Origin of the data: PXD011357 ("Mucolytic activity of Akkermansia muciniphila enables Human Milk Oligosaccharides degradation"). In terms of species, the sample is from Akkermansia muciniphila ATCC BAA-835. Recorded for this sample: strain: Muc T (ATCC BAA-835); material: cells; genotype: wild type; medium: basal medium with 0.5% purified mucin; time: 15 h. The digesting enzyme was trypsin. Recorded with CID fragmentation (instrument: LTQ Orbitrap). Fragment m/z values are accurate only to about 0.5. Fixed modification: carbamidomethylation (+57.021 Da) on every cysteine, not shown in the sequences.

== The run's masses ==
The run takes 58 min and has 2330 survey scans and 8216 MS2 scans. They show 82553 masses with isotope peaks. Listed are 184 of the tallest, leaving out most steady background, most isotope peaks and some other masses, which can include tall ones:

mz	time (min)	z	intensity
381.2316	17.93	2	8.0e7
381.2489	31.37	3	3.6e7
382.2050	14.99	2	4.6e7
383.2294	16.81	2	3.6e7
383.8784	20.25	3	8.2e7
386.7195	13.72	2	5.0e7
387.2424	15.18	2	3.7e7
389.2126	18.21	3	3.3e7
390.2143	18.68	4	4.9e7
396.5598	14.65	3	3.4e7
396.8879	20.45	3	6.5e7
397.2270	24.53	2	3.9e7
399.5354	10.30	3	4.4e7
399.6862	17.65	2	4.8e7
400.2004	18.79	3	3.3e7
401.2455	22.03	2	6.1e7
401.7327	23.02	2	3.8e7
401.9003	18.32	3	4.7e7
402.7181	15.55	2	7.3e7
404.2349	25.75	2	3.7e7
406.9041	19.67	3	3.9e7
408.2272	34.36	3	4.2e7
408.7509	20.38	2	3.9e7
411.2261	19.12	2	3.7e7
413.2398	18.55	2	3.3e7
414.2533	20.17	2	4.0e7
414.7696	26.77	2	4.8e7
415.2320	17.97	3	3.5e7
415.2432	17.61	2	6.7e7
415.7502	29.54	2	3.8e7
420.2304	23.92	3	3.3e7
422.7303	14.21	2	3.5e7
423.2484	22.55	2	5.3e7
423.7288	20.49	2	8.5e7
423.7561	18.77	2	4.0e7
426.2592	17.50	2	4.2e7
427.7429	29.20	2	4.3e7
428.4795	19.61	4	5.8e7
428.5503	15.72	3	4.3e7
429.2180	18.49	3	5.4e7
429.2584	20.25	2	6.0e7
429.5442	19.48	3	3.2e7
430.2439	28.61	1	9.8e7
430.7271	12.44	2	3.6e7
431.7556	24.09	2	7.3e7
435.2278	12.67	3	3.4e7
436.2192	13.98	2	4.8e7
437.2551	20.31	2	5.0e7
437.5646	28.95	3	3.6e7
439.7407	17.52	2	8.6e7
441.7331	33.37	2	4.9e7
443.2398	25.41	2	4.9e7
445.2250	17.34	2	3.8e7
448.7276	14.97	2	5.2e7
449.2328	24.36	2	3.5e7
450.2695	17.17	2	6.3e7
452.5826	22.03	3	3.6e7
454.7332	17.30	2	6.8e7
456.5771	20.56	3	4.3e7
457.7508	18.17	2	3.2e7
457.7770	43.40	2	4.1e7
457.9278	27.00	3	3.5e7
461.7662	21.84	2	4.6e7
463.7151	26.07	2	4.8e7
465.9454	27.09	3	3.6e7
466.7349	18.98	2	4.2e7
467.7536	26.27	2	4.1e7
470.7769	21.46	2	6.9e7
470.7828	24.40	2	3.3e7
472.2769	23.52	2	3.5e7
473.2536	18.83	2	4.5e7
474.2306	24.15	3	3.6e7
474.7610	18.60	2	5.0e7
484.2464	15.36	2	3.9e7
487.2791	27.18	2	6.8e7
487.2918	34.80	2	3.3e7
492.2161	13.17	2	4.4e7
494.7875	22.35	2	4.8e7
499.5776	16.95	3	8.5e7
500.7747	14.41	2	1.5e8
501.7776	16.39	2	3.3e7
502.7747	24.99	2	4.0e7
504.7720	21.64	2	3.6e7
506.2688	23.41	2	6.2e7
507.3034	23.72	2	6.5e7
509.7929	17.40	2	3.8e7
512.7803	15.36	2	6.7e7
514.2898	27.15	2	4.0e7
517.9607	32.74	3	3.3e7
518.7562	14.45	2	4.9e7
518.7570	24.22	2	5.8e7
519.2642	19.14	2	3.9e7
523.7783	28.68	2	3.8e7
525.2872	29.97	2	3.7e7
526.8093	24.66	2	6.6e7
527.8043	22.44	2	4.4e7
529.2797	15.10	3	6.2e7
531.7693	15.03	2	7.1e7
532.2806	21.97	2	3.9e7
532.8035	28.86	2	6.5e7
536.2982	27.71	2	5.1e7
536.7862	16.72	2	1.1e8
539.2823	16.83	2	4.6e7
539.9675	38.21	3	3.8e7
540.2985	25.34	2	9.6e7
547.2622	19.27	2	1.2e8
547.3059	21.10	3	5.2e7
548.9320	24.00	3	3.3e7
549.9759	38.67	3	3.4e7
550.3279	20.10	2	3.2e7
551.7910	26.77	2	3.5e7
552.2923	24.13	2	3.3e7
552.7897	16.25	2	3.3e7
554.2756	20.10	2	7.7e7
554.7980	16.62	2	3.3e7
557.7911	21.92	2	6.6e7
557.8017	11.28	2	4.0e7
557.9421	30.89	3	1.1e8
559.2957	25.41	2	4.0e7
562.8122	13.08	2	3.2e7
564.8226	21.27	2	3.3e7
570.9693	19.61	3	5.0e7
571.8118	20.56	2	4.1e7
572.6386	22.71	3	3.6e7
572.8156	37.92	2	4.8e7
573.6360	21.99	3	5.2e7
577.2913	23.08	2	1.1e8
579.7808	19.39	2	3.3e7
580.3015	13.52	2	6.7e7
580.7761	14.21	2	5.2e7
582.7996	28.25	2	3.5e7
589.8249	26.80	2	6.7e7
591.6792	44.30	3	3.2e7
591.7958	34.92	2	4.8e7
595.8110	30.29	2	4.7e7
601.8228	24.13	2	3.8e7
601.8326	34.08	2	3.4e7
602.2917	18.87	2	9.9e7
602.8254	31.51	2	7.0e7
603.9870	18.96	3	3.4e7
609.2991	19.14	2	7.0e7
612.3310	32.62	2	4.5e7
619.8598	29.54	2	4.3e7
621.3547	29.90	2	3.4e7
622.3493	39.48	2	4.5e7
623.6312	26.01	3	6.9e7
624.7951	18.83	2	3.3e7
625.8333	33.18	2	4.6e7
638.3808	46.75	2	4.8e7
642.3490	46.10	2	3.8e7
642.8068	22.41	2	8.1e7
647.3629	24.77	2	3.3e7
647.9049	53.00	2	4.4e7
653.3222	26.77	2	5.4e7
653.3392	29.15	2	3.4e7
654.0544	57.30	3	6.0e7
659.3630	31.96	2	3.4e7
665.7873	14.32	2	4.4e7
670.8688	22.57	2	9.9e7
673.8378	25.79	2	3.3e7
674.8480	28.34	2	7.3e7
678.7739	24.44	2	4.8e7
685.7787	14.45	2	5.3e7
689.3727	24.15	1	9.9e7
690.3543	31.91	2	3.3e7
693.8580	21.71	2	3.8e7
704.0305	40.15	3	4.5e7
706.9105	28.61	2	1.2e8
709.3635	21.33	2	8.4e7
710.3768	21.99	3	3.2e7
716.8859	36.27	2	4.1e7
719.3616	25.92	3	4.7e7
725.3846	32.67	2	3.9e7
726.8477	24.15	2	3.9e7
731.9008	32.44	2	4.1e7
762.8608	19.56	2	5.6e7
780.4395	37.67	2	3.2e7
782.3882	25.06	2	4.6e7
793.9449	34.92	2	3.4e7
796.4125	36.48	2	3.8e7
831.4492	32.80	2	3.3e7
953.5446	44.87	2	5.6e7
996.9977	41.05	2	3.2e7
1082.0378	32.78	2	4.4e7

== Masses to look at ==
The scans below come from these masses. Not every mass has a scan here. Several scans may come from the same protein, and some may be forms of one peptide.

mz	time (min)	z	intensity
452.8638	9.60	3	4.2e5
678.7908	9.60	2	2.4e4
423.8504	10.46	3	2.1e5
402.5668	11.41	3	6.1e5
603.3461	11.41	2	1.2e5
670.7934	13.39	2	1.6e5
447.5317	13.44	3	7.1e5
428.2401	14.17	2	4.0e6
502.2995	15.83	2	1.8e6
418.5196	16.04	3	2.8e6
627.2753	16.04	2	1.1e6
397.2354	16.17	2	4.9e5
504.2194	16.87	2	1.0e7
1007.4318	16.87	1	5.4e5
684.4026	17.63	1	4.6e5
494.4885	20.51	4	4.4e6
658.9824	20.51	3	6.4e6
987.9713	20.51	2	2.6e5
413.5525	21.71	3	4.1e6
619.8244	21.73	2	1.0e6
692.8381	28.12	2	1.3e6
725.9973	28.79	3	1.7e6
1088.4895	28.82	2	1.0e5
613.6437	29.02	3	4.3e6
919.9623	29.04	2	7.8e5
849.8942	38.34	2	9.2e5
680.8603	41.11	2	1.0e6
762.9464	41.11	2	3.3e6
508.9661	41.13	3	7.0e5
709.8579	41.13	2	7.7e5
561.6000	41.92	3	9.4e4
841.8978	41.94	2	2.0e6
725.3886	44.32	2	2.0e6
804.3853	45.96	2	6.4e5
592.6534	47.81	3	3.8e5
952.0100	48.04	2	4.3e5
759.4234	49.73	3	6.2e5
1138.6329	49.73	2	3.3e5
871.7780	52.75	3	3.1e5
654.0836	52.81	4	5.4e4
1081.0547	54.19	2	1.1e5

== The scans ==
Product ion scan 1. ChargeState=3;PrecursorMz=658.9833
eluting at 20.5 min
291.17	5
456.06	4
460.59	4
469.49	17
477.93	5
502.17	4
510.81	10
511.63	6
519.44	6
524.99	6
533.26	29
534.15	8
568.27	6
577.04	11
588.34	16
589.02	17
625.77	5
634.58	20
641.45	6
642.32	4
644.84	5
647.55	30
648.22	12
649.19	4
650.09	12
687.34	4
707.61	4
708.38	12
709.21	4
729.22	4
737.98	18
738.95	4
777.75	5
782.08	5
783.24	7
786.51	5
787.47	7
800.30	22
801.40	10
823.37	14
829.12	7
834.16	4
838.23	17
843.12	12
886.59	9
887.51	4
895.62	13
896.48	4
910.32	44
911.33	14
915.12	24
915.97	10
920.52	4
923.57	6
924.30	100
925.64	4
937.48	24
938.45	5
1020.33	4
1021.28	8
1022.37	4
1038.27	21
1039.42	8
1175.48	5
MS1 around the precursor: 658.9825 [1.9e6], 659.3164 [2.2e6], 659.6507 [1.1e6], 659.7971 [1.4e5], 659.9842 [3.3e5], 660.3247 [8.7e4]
Possible identities:
1) KGDTVWLHQSDGSCISGK, probability 99%
From: Large ribosomal subunit assembly factor BipA (bipA, B2UQ24)
Labelled peaks:
- y(17)++, 924.30
- y(9), 910.32
- b(9)++, 533.26
- b(17)++ or y(17)-H2O++, 915.12
- b(8), 937.48
- b(7), 800.30
- y(10), 1038.27
- b(11)++, 634.58
- y(13)++, 737.98
- y(15)++, 838.23
- b(8)++, 469.49
- y(11)++, 588.34
- y(9) isotope, 911.33
- y(8), 823.37
- y(16)++, 895.62
- b(15)++, 843.12
- y(7), 708.38
- b(10)++, 577.04
- y(10)-H2O++, 510.81
- b(7) isotope, 801.40
- b(16)++ or y(16)-H2O++, 886.59
- y(10) isotope, 1039.42
- y(14)++, 787.47
- y(11), 1175.48
- b(14)++, 786.51
- y(12)++, 644.84
- b(8) isotope, 938.45
- y(3), 291.17
- b(6), 687.34
- b(8)-NH3, 920.52
- y(7) isotope, 709.21

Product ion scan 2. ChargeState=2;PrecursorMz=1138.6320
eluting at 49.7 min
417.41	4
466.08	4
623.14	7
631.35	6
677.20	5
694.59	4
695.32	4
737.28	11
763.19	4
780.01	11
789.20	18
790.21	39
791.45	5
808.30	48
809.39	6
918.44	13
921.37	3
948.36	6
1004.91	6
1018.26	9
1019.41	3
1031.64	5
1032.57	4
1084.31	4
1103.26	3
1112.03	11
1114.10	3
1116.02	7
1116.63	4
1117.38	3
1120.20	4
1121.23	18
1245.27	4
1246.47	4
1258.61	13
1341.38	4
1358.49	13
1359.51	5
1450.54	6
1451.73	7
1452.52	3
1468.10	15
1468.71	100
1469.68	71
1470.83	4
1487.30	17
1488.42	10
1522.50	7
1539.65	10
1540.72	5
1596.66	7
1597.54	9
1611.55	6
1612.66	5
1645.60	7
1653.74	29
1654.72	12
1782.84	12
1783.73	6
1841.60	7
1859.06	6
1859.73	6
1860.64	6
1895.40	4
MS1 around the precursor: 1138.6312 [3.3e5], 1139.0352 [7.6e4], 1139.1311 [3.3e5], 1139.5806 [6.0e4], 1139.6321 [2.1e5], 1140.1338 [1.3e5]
Possible identities:
1) GPLILEGGAPLLNLEGTTLNQR, probability 99%
From: UDP-N-acetylmuramoylalanine--D-glutamate ligase (murD, B2UPV8)
Labelled peaks:
- y(13), 1468.71
- y(13) isotope, 1469.68
- b(9), 808.30
- b(9)-H2O, 790.21
- y(16), 1653.74
- y(7), 789.20
- b(14), 1358.49
- y(11), 1258.61
- y(8), 918.44
- y(16) isotope, 1654.72
- y(17), 1782.84
- b(8), 737.28
- y(14), 1539.65
- b(11), 1018.26
- y(13)-NH3, 1451.73
- b(6), 623.14
- b(17), 1645.60
- y(15), 1596.66
- b(9) isotope, 809.39
- y(17) isotope, 1783.73
- b(19) isotope, 1860.64
- y(13)-H2O, 1450.54
- y(18)++, 948.36
- y(19)++, 1004.91
- b(19), 1859.73
- y(5), 631.35
- y(14) isotope, 1540.72
- y(9), 1031.64
- b(14) isotope, 1359.51
- a(5), 466.08
- b(11) isotope, 1019.41

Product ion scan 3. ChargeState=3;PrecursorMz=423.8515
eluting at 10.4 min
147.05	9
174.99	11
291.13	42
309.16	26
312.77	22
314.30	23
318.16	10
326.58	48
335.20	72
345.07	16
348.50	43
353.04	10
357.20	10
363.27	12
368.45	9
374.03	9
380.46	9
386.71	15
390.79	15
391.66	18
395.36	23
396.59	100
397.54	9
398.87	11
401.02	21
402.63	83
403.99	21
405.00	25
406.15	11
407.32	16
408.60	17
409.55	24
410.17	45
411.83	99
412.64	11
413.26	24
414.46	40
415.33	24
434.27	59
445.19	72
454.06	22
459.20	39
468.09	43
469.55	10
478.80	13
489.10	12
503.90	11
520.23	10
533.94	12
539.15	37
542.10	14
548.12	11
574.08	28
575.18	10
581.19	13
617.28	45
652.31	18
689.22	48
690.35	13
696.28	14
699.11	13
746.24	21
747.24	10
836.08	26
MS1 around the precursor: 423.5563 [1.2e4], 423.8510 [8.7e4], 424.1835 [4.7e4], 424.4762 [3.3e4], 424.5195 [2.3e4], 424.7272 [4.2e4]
Possible identities:
1) KGQMEDM[+15.9949]VCR, probability 99%
From: Large ribosomal subunit assembly factor BipA (bipA, B2UQ24)
Labelled peaks:
- b(4), 445.19
- y(2), 335.20
- y(3), 434.27
- b(6), 689.22
- y(5)++, 348.50
- b(8)++, 468.09
- y(4)++, 291.13
- y(6)++, 413.26
- b(3), 314.30
- b(6)++, 345.07
- y(5), 696.28
- b(6) isotope, 690.35
- y(7)++, 478.80
- y(4), 581.19
- b(9)++, 548.12
- y(1), 174.99

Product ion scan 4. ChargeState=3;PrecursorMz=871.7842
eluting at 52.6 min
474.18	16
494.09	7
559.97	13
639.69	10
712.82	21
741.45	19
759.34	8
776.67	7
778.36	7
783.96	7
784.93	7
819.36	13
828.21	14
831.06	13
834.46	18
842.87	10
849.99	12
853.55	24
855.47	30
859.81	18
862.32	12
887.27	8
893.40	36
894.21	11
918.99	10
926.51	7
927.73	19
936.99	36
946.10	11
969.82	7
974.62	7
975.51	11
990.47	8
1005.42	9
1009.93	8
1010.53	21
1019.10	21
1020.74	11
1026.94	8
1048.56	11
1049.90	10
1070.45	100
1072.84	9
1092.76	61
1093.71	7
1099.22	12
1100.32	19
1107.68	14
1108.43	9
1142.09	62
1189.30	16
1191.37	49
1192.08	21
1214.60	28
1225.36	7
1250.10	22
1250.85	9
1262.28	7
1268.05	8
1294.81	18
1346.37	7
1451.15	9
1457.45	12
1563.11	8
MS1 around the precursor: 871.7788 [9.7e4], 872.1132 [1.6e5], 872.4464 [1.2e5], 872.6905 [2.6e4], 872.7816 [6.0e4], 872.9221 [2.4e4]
Possible identities:
1) ACVVFGQIADQLQHAFSPAVPTEK, probability 90%
From: UDP-N-acetylmuramoylalanine--D-glutamate ligase (murD, B2UPV8)
Labelled peaks:
- b(20)++, 1070.45
- y(21)++, 1142.09
- y(20)++, 1092.76
- y(22)++, 1191.37
- b(17)++, 936.99
- b(16)++, 893.40
- y(13)++, 712.82
- y(19)++, 1019.10
- y(7), 741.45
- y(15)++, 834.46
- b(11), 1189.30
- y(4), 474.18
- y(8), 828.21
- b(19)++, 1020.74
- y(9), 975.51
- y(18)++, 990.47
- y(14)++, 776.67
- y(17)++, 926.51

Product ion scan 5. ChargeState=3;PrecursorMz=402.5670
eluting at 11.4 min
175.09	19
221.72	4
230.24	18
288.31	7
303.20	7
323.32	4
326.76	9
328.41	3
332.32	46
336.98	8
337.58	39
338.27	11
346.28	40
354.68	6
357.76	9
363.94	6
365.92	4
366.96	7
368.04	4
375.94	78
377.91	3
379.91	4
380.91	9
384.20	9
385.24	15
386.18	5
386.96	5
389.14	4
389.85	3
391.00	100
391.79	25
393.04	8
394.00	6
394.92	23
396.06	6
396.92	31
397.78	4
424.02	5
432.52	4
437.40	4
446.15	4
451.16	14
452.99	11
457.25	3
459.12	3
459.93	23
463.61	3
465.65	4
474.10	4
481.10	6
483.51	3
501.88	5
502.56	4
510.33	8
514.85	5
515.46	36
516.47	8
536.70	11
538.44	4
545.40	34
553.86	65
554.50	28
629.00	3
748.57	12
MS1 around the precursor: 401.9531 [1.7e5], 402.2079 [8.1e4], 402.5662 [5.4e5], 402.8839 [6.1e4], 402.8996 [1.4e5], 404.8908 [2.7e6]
Possible identities:
1) VSRPNHNLIR, probability 99%
From: Aminoglycoside phosphotransferase (Amuc_0729, B2UQ31)
Labelled peaks:
- y(9)++, 553.86
- b(6)++, 346.28
- y(4), 515.46
- precursor-H2O+++, 396.92
- b(8)++, 459.93
- y(1), 175.09
- y(6)++ or y(3)-NH3, 384.20
- y(5)++, 326.76
- y(8)++, 510.33
- y(2), 288.31

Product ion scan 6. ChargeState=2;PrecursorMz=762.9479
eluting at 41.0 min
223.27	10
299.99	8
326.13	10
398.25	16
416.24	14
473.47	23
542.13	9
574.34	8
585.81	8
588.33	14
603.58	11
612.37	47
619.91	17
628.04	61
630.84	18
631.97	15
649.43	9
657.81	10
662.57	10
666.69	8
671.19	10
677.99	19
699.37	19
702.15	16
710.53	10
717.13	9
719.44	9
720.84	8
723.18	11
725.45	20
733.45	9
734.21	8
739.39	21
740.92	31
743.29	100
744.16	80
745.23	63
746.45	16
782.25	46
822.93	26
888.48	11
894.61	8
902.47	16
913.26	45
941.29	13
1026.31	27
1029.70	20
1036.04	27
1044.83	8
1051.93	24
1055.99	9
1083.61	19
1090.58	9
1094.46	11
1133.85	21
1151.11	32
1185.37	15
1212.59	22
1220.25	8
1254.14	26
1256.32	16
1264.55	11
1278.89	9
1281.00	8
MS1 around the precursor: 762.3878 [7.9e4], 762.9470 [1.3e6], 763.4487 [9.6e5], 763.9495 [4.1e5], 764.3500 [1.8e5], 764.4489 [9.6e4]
Possible identities:
1) ALQEGLMPIVVINK, probability 99%
From: Large ribosomal subunit assembly factor BipA (bipA, B2UQ24)
Labelled peaks:
- b(7), 743.29
- b(6), 612.37
- y(7), 782.25
- y(8), 913.26
- y(9), 1026.31
- y(4), 473.47
- y(11), 1212.59
- y(10), 1083.61
- b(12), 1264.55

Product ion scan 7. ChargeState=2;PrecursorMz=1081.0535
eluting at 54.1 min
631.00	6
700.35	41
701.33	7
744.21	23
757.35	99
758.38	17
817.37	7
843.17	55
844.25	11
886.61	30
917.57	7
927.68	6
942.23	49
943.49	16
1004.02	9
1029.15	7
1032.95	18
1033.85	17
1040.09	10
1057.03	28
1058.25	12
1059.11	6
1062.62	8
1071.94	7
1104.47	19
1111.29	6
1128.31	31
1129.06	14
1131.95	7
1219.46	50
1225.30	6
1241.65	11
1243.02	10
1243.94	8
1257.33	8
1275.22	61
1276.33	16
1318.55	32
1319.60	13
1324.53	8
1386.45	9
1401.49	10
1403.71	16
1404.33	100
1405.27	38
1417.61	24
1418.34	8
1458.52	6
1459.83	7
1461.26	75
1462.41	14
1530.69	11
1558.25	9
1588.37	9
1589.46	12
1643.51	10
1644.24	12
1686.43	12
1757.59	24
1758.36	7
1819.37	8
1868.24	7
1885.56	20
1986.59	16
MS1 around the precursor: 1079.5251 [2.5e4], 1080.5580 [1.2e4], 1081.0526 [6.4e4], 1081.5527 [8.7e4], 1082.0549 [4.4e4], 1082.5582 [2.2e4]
Possible identities:
1) M[+15.9949]VDGVLLVVDAFEGPQAQTR, probability 99%
From: Large ribosomal subunit assembly factor BipA (bipA, B2UQ24)
Labelled peaks:
- b(13), 1404.33
- y(7), 757.35
- b(14), 1461.26
- b(12), 1275.22
- b(8), 843.17
- y(11), 1219.46
- b(9), 942.23
- y(6), 700.35
- b(13) isotope, 1405.27
- y(12), 1318.55
- b(11), 1128.31
- b(17), 1757.59
- y(13), 1417.61
- b(7), 744.21
- b(18), 1885.56
- y(10), 1104.47
- y(7) isotope, 758.38
- b(12) isotope, 1276.33
- b(19), 1986.59
- b(14) isotope, 1462.41
- y(12) isotope, 1319.60
- b(16), 1686.43
- b(8) isotope, 844.25
- y(14), 1530.69
- y(15), 1643.51
- b(13)-H2O, 1386.45
- b(12)-H2O, 1257.33
- y(6) isotope, 701.33
- precursor-H2O++, 1071.94
- b(11)-NH3, 1111.29
- b(6), 631.00

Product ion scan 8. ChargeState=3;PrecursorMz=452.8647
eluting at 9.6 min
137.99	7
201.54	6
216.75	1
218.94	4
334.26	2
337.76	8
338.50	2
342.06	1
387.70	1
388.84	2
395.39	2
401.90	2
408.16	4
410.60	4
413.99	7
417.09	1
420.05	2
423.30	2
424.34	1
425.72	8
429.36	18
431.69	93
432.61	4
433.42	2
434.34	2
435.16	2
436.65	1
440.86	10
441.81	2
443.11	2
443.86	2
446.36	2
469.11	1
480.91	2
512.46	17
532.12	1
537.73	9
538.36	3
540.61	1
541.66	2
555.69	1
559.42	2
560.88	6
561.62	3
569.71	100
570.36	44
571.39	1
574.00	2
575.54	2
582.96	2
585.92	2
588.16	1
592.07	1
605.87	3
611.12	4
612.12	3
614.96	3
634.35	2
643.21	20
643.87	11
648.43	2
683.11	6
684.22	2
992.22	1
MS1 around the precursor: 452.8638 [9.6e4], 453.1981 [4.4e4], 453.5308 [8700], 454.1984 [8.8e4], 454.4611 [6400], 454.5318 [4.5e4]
Possible identities:
1) AM[+15.9949]DSM[+15.9949]DLEREK, probability 99%
From: Large ribosomal subunit assembly factor BipA (bipA, B2UQ24)
Labelled peaks:
- y(9)++, 569.71
- y(10)++, 643.21
- y(10)+++, 429.36
- y(8)++, 512.46
- y(5)++, 337.76
- b(6), 683.11
- b(2), 218.94
- b(10)++, 605.87
- y(10)-H2O++, 634.35
- b(6) isotope, 684.22

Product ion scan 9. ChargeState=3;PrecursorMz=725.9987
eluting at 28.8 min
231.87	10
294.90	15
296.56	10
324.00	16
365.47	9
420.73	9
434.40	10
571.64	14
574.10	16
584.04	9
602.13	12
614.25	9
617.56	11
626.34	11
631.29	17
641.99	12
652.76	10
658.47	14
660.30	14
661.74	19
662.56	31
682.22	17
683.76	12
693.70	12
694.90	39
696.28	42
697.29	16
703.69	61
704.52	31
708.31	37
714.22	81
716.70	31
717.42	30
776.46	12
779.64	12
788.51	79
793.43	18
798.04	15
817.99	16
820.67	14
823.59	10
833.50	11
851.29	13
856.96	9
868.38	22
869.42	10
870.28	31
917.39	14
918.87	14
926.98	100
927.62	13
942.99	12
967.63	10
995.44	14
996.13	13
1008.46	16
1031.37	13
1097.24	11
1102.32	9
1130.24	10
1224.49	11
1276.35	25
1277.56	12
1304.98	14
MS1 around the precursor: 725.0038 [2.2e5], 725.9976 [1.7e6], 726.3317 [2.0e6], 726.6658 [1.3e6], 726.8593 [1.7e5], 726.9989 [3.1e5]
Possible identities:
1) CYNYLAGTHTYDVVENTR, probability 99%
From: Aminoglycoside phosphotransferase (Amuc_0729, B2UQ31)
Labelled peaks:
- y(16)++, 926.98
- b(5), 714.22
- y(14)++, 788.51
- y(12)++, 696.28
- y(15)++, 870.28
- y(6), 717.42
- y(17)++, 1008.46
- b(2), 324.00
- y(8), 995.44
- y(10)++, 617.56
- b(4)-NH3, 584.04

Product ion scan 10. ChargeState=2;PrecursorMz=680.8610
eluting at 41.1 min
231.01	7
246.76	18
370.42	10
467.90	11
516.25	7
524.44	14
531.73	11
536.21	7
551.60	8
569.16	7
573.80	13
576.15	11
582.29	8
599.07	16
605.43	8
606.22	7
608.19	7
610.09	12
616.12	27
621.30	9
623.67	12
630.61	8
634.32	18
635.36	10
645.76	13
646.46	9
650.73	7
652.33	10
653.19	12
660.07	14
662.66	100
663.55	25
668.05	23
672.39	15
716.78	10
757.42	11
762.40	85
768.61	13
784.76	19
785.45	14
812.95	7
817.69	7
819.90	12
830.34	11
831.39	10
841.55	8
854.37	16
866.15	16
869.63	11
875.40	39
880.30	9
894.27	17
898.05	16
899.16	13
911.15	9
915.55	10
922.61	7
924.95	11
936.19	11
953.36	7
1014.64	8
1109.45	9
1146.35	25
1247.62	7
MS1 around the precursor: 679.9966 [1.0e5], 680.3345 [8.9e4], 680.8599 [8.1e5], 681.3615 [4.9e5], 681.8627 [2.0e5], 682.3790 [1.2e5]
Possible identities:
1) TLDGVLWLNDSK, probability 99%
From: UDP-N-acetylmuramoylalanine--D-glutamate ligase (murD, B2UPV8)
Labelled peaks:
- y(6), 762.40
- y(7), 875.40
- y(10), 1146.35
- b(6), 599.07
- b(7), 785.45
- y(10)++, 573.80
- y(5), 576.15
- b(8)-H2O, 880.30
- b(10)-H2O, 1109.45
- y(9)++, 516.25

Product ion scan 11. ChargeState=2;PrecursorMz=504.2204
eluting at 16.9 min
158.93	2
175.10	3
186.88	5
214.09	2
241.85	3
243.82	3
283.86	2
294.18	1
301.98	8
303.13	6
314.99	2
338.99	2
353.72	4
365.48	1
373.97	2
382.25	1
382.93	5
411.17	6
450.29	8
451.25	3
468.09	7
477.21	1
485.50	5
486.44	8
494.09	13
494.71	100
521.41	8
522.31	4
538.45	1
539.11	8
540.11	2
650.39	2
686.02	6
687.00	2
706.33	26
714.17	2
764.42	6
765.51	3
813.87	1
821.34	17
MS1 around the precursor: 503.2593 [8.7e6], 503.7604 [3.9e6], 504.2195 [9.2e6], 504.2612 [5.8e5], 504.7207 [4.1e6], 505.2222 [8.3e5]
Possible identities:
1) DADPEGEFK, probability 90%
From: Large ribosomal subunit assembly factor BipA (bipA, B2UQ24)
Labelled peaks:
- y(6), 706.33
- y(7), 821.34
- b(3), 301.98
- y(7)++, 411.17
- b(2), 186.88
- y(6)++, 353.72
- b(7), 714.17
- y(2), 294.18

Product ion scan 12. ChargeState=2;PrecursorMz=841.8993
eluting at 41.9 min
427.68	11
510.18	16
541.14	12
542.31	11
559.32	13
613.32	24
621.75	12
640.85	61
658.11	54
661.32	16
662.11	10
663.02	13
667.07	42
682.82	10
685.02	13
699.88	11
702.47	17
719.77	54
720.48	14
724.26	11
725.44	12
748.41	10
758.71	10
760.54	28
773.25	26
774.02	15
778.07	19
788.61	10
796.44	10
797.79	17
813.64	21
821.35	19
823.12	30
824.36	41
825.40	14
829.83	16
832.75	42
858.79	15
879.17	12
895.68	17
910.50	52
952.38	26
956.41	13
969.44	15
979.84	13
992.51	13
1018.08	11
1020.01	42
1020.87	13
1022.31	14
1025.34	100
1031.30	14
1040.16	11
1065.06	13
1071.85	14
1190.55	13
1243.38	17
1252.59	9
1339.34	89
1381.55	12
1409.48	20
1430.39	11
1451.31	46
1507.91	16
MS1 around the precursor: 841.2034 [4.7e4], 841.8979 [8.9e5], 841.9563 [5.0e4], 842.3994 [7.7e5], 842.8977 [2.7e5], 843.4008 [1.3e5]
Possible identities:
1) MLVSNIDWDDYVGR, probability 99%
From: Large ribosomal subunit assembly factor BipA (bipA, B2UQ24)
Labelled peaks:
- y(8), 1025.34
- y(11), 1339.34
- y(12)++, 719.77
- b(6), 658.11
- y(7), 910.50
- b(12), 1451.31
- precursor-H2O++, 832.75
- b(7), 773.25
- y(6), 724.26
- y(10), 1252.59

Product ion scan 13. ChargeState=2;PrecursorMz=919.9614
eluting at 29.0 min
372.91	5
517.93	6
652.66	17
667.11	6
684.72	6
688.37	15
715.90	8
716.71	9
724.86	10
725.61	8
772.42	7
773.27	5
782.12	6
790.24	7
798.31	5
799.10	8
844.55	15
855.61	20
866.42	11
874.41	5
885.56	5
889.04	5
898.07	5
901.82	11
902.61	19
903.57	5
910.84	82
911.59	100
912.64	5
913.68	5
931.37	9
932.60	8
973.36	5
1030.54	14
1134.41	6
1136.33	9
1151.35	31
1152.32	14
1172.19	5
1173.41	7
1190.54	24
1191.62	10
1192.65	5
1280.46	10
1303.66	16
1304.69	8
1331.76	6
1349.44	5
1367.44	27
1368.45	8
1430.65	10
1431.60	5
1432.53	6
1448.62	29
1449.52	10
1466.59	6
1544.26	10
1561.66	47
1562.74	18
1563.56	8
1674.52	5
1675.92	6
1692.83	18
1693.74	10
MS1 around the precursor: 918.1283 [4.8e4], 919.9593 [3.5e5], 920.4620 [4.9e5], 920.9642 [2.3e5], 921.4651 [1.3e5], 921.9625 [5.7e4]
Possible identities:
1) ENYELCVSRPTVIMK, probability 99%
From: Large ribosomal subunit assembly factor BipA (bipA, B2UQ24)
Labelled peaks:
- precursor-H2O++, 910.84
- b(13), 1561.66
- b(9), 1151.35
- b(12), 1448.62
- y(10), 1190.54
- y(14)++, 855.61
- b(13) isotope, 1562.74
- b(14) or y(14)-NH3, 1692.83
- y(11), 1303.66
- y(6), 688.37
- y(7), 844.55
- y(9), 1030.54
- b(9) isotope, 1152.32
- b(12)++, 724.86
- b(12)-H2O, 1430.65
- b(12) isotope, 1449.52
- y(10) isotope, 1191.62
- y(8), 931.37
- y(11) isotope, 1304.69
- b(9)-NH3, 1134.41
- y(13)++, 798.31
- b(11), 1349.44

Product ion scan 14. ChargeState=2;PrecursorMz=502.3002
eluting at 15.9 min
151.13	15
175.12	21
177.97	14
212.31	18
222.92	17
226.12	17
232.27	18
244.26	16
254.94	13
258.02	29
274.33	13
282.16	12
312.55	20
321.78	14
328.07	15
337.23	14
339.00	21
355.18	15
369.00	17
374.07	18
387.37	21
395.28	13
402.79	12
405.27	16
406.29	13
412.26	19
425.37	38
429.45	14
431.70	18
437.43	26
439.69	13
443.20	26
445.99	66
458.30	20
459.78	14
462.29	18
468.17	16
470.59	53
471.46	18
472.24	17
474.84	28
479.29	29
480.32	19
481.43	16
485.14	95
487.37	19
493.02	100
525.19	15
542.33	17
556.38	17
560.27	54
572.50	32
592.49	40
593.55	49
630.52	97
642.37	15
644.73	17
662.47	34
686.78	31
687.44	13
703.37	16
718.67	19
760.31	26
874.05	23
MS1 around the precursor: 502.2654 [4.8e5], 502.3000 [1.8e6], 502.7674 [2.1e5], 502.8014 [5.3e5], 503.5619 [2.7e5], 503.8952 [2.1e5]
Possible identities:
1) IVEHIPAPK, probability 98%
From: Large ribosomal subunit assembly factor BipA (bipA, B2UQ24)
Labelled peaks:
- precursor-H2O++, 493.02
- y(8)++, 445.99
- b(5), 592.49
- y(6), 662.47
- b(4), 479.29
- b(7), 760.31
- y(4), 412.26
- y(2)-H2O, 226.12
- y(2), 244.26
- y(5), 525.19
- y(4)-NH3, 395.28

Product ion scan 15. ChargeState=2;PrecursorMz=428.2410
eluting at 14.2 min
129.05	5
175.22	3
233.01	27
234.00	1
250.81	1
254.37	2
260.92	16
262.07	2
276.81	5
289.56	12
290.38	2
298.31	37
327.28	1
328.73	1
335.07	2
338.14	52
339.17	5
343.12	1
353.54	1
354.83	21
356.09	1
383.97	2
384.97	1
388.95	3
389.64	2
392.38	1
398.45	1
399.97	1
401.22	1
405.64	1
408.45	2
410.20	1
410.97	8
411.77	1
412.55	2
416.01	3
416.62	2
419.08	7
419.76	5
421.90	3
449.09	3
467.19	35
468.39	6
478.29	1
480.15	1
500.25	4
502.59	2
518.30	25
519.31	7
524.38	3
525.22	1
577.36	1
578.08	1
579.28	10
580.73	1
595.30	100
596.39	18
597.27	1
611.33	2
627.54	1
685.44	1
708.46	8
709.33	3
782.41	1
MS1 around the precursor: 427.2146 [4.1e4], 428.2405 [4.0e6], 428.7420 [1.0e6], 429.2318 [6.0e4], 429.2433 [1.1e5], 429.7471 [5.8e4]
Possible identities:
1) FLLGSYR, probability 80%
From: Uncharacterized protein (AMLFYP55_01152, A0A6N2UVU5), if the peptide is right
Labelled peaks:
- y(5), 595.30
- y(2), 338.14
- y(5)++, 298.31
- b(5), 518.30
- y(6)++, 354.83
- y(5) isotope, 596.39
- y(6), 708.46
- b(5) isotope, 519.31
- b(5)-H2O, 500.25
- y(6) isotope, 709.33
- y(1), 175.22

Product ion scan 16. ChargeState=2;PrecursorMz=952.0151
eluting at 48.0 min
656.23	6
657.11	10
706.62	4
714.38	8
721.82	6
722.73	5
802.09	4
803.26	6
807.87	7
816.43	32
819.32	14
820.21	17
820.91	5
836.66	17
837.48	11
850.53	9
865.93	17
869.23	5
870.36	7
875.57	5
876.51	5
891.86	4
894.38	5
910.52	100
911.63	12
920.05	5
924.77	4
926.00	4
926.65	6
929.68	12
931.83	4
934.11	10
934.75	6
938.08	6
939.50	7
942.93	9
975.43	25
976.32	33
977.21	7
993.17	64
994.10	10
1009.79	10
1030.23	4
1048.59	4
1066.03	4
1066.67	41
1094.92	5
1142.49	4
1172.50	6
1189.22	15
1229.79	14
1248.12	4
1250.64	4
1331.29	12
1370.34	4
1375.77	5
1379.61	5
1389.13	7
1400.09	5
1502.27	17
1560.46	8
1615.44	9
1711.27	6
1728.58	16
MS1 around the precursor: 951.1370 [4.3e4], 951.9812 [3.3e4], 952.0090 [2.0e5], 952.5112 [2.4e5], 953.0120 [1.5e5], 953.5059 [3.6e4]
Possible identities:
1) TAVACGNYGVPVAEILLR, probability 99%
From: UDP-N-acetylmuramoylalanine--D-glutamate ligase (murD, B2UPV8)
Labelled peaks:
- y(8), 910.52
- b(10), 993.17
- y(10), 1066.67
- b(10)-NH3, 976.32
- y(15)++, 816.43
- b(10)-H2O, 975.43
- y(16)++, 865.93
- b(8)-NH3, 820.21
- b(17), 1728.58
- b(12), 1189.22
- b(8)-H2O, 819.32
- y(11), 1229.79
- y(8) isotope, 911.63
- y(9), 1009.79
- b(10) isotope, 994.10
- b(7)-NH3, 657.11
- b(16), 1615.44
- precursor-H2O++, 942.93
- y(6), 714.38
- b(10)-NH3 isotope, 977.21
- b(12)-NH3, 1172.50
- b(7)-H2O, 656.23
- b(9), 894.38
- y(10)-H2O, 1048.59

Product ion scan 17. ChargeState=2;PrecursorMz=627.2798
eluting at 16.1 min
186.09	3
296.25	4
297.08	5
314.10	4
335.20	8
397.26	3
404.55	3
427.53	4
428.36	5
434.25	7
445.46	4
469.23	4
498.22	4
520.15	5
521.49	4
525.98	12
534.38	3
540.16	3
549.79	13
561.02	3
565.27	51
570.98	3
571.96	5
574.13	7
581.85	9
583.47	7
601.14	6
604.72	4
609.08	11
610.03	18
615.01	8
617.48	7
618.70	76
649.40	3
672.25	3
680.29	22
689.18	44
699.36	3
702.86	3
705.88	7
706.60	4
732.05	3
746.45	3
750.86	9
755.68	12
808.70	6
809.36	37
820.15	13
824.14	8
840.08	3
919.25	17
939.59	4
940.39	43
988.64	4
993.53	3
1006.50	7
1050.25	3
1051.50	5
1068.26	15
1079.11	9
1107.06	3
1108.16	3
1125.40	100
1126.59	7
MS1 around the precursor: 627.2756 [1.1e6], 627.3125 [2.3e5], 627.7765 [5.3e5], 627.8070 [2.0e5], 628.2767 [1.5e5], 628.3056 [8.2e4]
Compared with scan 3, this peptide measures about 15.99 Da lighter. The peaks in common include that scan's b(3), b(6), y(2) and y(3). Shifted by that mass: that scan's y(4) to 565.27, y(5) to 680.29.
Possible identities:
1) KGQMEDMVCR, probability 99%
From: Large ribosomal subunit assembly factor BipA (bipA, B2UQ24)
Labelled peaks:
- y(9), 1125.40
- y(4), 565.27
- b(6), 689.18
- y(7), 940.39
- y(6), 809.36
- y(5), 680.29
- b(8), 919.25
- y(8), 1068.26
- b(7), 820.15
- b(9), 1079.11
- y(2), 335.20
- b(5), 574.13
- y(3), 434.25
- y(9) isotope, 1126.59
- b(3)-NH3, 297.08
- b(3), 314.10
- b(6)-NH3, 672.25
- y(8)-H2O, 1050.25
- b(2), 186.09

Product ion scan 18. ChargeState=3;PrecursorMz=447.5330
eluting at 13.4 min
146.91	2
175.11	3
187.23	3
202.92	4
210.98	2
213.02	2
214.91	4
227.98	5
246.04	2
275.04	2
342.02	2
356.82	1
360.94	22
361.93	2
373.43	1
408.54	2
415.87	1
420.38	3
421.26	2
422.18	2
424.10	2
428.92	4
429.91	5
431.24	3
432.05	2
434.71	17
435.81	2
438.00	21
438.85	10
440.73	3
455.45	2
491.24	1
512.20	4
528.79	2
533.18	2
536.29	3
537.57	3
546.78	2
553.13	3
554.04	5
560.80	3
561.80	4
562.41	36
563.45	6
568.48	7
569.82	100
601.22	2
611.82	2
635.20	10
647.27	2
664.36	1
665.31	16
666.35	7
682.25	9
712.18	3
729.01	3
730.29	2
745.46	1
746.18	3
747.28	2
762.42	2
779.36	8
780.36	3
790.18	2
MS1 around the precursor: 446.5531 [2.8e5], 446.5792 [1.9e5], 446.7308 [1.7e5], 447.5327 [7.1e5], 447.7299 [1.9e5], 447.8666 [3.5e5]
Compared with scan 8, the neutral mass is about 16.00 Da lighter. Recurring here: that scan's y(8)++ and y(9)++. Shifted by that mass, divided by the ion's charge: scan 8's y(10)++ to 635.20.
Possible identities:
1) AMDSM[+15.9949]DLEREK, probability 98%
From: Large ribosomal subunit assembly factor BipA (bipA, B2UQ24)
Labelled peaks:
- y(9)++, 569.82
- y(10)++, 635.20
- y(8)++, 512.20
- a(2), 175.11

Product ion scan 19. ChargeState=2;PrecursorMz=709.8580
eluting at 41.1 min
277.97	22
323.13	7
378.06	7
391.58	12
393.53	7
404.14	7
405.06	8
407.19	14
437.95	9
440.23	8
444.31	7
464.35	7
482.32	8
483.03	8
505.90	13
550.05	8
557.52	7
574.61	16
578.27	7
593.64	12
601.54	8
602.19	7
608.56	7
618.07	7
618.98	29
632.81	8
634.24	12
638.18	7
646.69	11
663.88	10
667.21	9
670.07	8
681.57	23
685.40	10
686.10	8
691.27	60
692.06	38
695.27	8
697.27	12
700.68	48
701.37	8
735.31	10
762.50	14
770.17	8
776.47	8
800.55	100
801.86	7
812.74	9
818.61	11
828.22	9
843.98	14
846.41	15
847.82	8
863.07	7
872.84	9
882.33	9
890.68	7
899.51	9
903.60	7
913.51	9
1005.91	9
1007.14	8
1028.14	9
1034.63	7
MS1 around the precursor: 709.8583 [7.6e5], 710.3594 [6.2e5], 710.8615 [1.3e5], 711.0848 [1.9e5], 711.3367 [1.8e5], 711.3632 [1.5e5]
Possible identities:
1) NYIDIPGDGIWR, probability 90%
From: Aminoglycoside phosphotransferase (Amuc_0729, B2UQ31)
Labelled peaks:
- y(7), 800.55
- precursor-H2O++, 700.68
- b(2), 277.97
- y(6)-H2O, 685.40
- y(8), 913.51
- b(5)-NH3, 602.19

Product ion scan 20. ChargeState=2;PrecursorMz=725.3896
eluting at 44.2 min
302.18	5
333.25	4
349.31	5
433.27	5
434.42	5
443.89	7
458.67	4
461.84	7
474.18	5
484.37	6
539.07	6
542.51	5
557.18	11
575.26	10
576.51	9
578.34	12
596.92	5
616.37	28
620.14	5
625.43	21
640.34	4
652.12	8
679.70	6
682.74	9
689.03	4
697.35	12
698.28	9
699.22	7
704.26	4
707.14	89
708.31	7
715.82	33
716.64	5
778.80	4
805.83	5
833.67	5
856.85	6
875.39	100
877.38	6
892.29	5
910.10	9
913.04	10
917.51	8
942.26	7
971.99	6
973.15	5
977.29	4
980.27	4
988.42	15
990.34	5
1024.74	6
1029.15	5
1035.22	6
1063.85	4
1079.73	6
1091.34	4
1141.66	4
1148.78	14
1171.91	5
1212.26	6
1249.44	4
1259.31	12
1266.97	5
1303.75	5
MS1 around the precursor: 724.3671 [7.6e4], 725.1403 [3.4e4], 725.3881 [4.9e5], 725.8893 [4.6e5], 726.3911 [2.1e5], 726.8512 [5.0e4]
Possible identities:
1) LSTCLPELEFIK, probability 99%
From: Aminoglycoside phosphotransferase (Amuc_0729, B2UQ31)
Labelled peaks:
- y(7), 875.39
- y(10)-H2O++, 616.37
- y(10)++, 625.43
- y(8), 988.42
- y(9), 1148.78
- b(5)-H2O, 557.18
- b(5), 575.26
- b(3), 302.18
- b(11), 1303.75
- y(10), 1249.44

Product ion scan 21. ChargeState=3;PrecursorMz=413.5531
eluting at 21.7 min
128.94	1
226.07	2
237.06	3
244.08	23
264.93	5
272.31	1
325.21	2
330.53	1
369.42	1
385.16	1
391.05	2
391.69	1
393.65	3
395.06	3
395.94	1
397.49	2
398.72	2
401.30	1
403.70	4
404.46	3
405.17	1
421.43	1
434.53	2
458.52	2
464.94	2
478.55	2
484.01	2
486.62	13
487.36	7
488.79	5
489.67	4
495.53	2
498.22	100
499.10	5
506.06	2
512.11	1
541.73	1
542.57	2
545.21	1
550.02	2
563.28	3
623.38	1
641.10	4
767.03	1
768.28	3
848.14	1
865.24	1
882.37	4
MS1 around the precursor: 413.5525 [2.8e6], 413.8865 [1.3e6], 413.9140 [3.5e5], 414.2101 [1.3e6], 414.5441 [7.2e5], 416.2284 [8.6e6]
Possible identities:
1) INDYVFKDPK, probability 85%
From: Aminoglycoside phosphotransferase (Amuc_0729, B2UQ31)
Labelled peaks:
- b(8)++, 498.22
- y(2), 244.08
- y(4), 487.36
- y(9)++, 563.28
- y(2)-H2O, 226.07

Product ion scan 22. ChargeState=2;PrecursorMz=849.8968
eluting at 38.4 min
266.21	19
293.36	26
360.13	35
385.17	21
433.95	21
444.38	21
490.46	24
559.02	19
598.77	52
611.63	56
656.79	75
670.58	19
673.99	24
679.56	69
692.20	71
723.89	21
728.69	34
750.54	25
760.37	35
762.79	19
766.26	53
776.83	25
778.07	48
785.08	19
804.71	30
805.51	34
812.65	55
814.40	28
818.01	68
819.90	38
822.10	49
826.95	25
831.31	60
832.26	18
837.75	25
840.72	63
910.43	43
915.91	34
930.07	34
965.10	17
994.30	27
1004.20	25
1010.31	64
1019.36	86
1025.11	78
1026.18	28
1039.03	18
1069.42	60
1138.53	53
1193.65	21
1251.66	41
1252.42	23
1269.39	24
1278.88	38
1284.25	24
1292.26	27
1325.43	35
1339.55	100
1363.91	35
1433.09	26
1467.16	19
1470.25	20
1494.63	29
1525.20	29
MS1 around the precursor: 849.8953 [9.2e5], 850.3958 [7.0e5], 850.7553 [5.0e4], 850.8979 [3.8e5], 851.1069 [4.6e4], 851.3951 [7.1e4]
Possible identities:
1) M[+15.9949]LVSNIDWDDYVGR, probability 99%
From: Large ribosomal subunit assembly factor BipA (bipA, B2UQ24)
Labelled peaks:
- y(11), 1339.55
- precursor-H2O++, 840.72
- y(9), 1138.53
- y(7), 910.43
- b(3), 360.13
- y(13)++, 776.83
- y(11)++, 670.58

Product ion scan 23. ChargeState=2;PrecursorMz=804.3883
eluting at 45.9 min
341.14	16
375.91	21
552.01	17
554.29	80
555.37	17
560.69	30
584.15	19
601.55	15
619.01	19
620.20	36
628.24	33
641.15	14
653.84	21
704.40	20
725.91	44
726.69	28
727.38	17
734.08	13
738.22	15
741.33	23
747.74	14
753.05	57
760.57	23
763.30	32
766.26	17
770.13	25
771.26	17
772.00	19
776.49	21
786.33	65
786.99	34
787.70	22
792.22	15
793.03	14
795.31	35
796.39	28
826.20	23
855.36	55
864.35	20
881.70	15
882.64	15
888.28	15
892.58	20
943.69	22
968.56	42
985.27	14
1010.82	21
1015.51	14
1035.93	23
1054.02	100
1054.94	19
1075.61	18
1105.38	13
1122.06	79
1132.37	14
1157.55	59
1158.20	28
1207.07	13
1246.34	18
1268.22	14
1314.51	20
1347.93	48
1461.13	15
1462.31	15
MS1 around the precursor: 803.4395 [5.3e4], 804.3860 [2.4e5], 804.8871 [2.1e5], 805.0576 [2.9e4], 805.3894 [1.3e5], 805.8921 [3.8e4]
Possible identities:
1) FLTDYLEGDPYFK, probability 99%
From: Aminoglycoside phosphotransferase (Amuc_0729, B2UQ31)
Labelled peaks:
- y(4), 554.29
- y(7), 855.36
- y(11), 1347.93
- y(8), 968.56
- precursor-H2O++, 795.31
- b(11), 1314.51
- b(7)-H2O, 864.35
- y(10), 1246.34
- y(4) isotope, 555.37

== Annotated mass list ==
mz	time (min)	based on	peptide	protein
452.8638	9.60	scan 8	AM[+15.9949]DSM[+15.9949]DLEREK	bipA
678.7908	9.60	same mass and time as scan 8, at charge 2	AM[+15.9949]DSM[+15.9949]DLEREK	bipA
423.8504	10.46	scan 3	KGQMEDM[+15.9949]VCR	bipA
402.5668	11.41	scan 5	VSRPNHNLIR	Aminoglycoside phosphotransferase (B2UQ31)
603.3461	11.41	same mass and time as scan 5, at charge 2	VSRPNHNLIR	Aminoglycoside phosphotransferase (B2UQ31)
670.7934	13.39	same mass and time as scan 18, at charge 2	AMDSM[+15.9949]DLEREK	bipA
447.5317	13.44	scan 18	AMDSM[+15.9949]DLEREK	bipA
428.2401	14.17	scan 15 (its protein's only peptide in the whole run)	FLLGSYR (uncertain)	Uncharacterized protein (A0A6N2UVU5), if the peptide is right (rests on one peptide)
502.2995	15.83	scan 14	IVEHIPAPK	bipA
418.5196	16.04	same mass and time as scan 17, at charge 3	KGQMEDMVCR	bipA
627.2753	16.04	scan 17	KGQMEDMVCR	bipA
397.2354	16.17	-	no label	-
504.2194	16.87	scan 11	DADPEGEFK	bipA
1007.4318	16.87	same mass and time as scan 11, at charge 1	DADPEGEFK	bipA
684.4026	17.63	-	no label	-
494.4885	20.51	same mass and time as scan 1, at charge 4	KGDTVWLHQSDGSCISGK	bipA
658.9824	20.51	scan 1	KGDTVWLHQSDGSCISGK	bipA
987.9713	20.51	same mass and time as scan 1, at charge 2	KGDTVWLHQSDGSCISGK	bipA
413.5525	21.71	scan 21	INDYVFKDPK	Aminoglycoside phosphotransferase (B2UQ31)
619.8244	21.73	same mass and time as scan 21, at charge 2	INDYVFKDPK	Aminoglycoside phosphotransferase (B2UQ31)
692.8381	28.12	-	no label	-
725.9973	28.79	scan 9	CYNYLAGTHTYDVVENTR	Aminoglycoside phosphotransferase (B2UQ31)
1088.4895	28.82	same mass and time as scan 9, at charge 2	CYNYLAGTHTYDVVENTR	Aminoglycoside phosphotransferase (B2UQ31)
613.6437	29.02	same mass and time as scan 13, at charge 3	ENYELCVSRPTVIMK	bipA
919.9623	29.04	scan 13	ENYELCVSRPTVIMK	bipA
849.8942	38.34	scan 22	M[+15.9949]LVSNIDWDDYVGR	bipA
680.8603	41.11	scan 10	TLDGVLWLNDSK	murD
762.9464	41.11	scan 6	ALQEGLMPIVVINK	bipA
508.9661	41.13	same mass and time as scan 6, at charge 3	ALQEGLMPIVVINK	bipA
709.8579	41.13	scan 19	NYIDIPGDGIWR	Aminoglycoside phosphotransferase (B2UQ31)
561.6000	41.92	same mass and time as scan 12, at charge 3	MLVSNIDWDDYVGR	bipA
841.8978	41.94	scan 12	MLVSNIDWDDYVGR	bipA
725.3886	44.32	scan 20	LSTCLPELEFIK	Aminoglycoside phosphotransferase (B2UQ31)
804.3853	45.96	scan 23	FLTDYLEGDPYFK	Aminoglycoside phosphotransferase (B2UQ31)
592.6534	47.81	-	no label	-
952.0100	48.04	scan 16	TAVACGNYGVPVAEILLR	murD
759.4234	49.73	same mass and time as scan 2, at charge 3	GPLILEGGAPLLNLEGTTLNQR	murD
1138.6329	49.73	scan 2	GPLILEGGAPLLNLEGTTLNQR	murD
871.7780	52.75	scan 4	ACVVFGQIADQLQHAFSPAVPTEK	murD
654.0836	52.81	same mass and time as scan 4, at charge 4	ACVVFGQIADQLQHAFSPAVPTEK	murD
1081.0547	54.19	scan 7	M[+15.9949]VDGVLLVVDAFEGPQAQTR	bipA

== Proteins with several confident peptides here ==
- Scans 1, 3, 6, 7, 8, 11, 12, 13, 14, 17, 18 and 22: 9 peptides of Large ribosomal subunit assembly factor BipA (bipA, B2UQ24). These scans cover residues 44-54, 93-112, 118-131, 193-224, 237-254, 380-394 and 428-437 of its 611 residues.
- Scans 2, 4, 10 and 16: 4 peptides of UDP-N-acetylmuramoylalanine--D-glutamate ligase (murD, B2UPV8). These scans cover residues 130-147, 241-262, 304-315 and 359-382 of its 436 residues.
- Scans 5, 9, 19, 20, 21 and 23: 6 peptides of Aminoglycoside phosphotransferase (Amuc_0729, B2UQ31). These scans cover residues 65-74, 113-142, 195-206 and 331-353 of its 385 residues.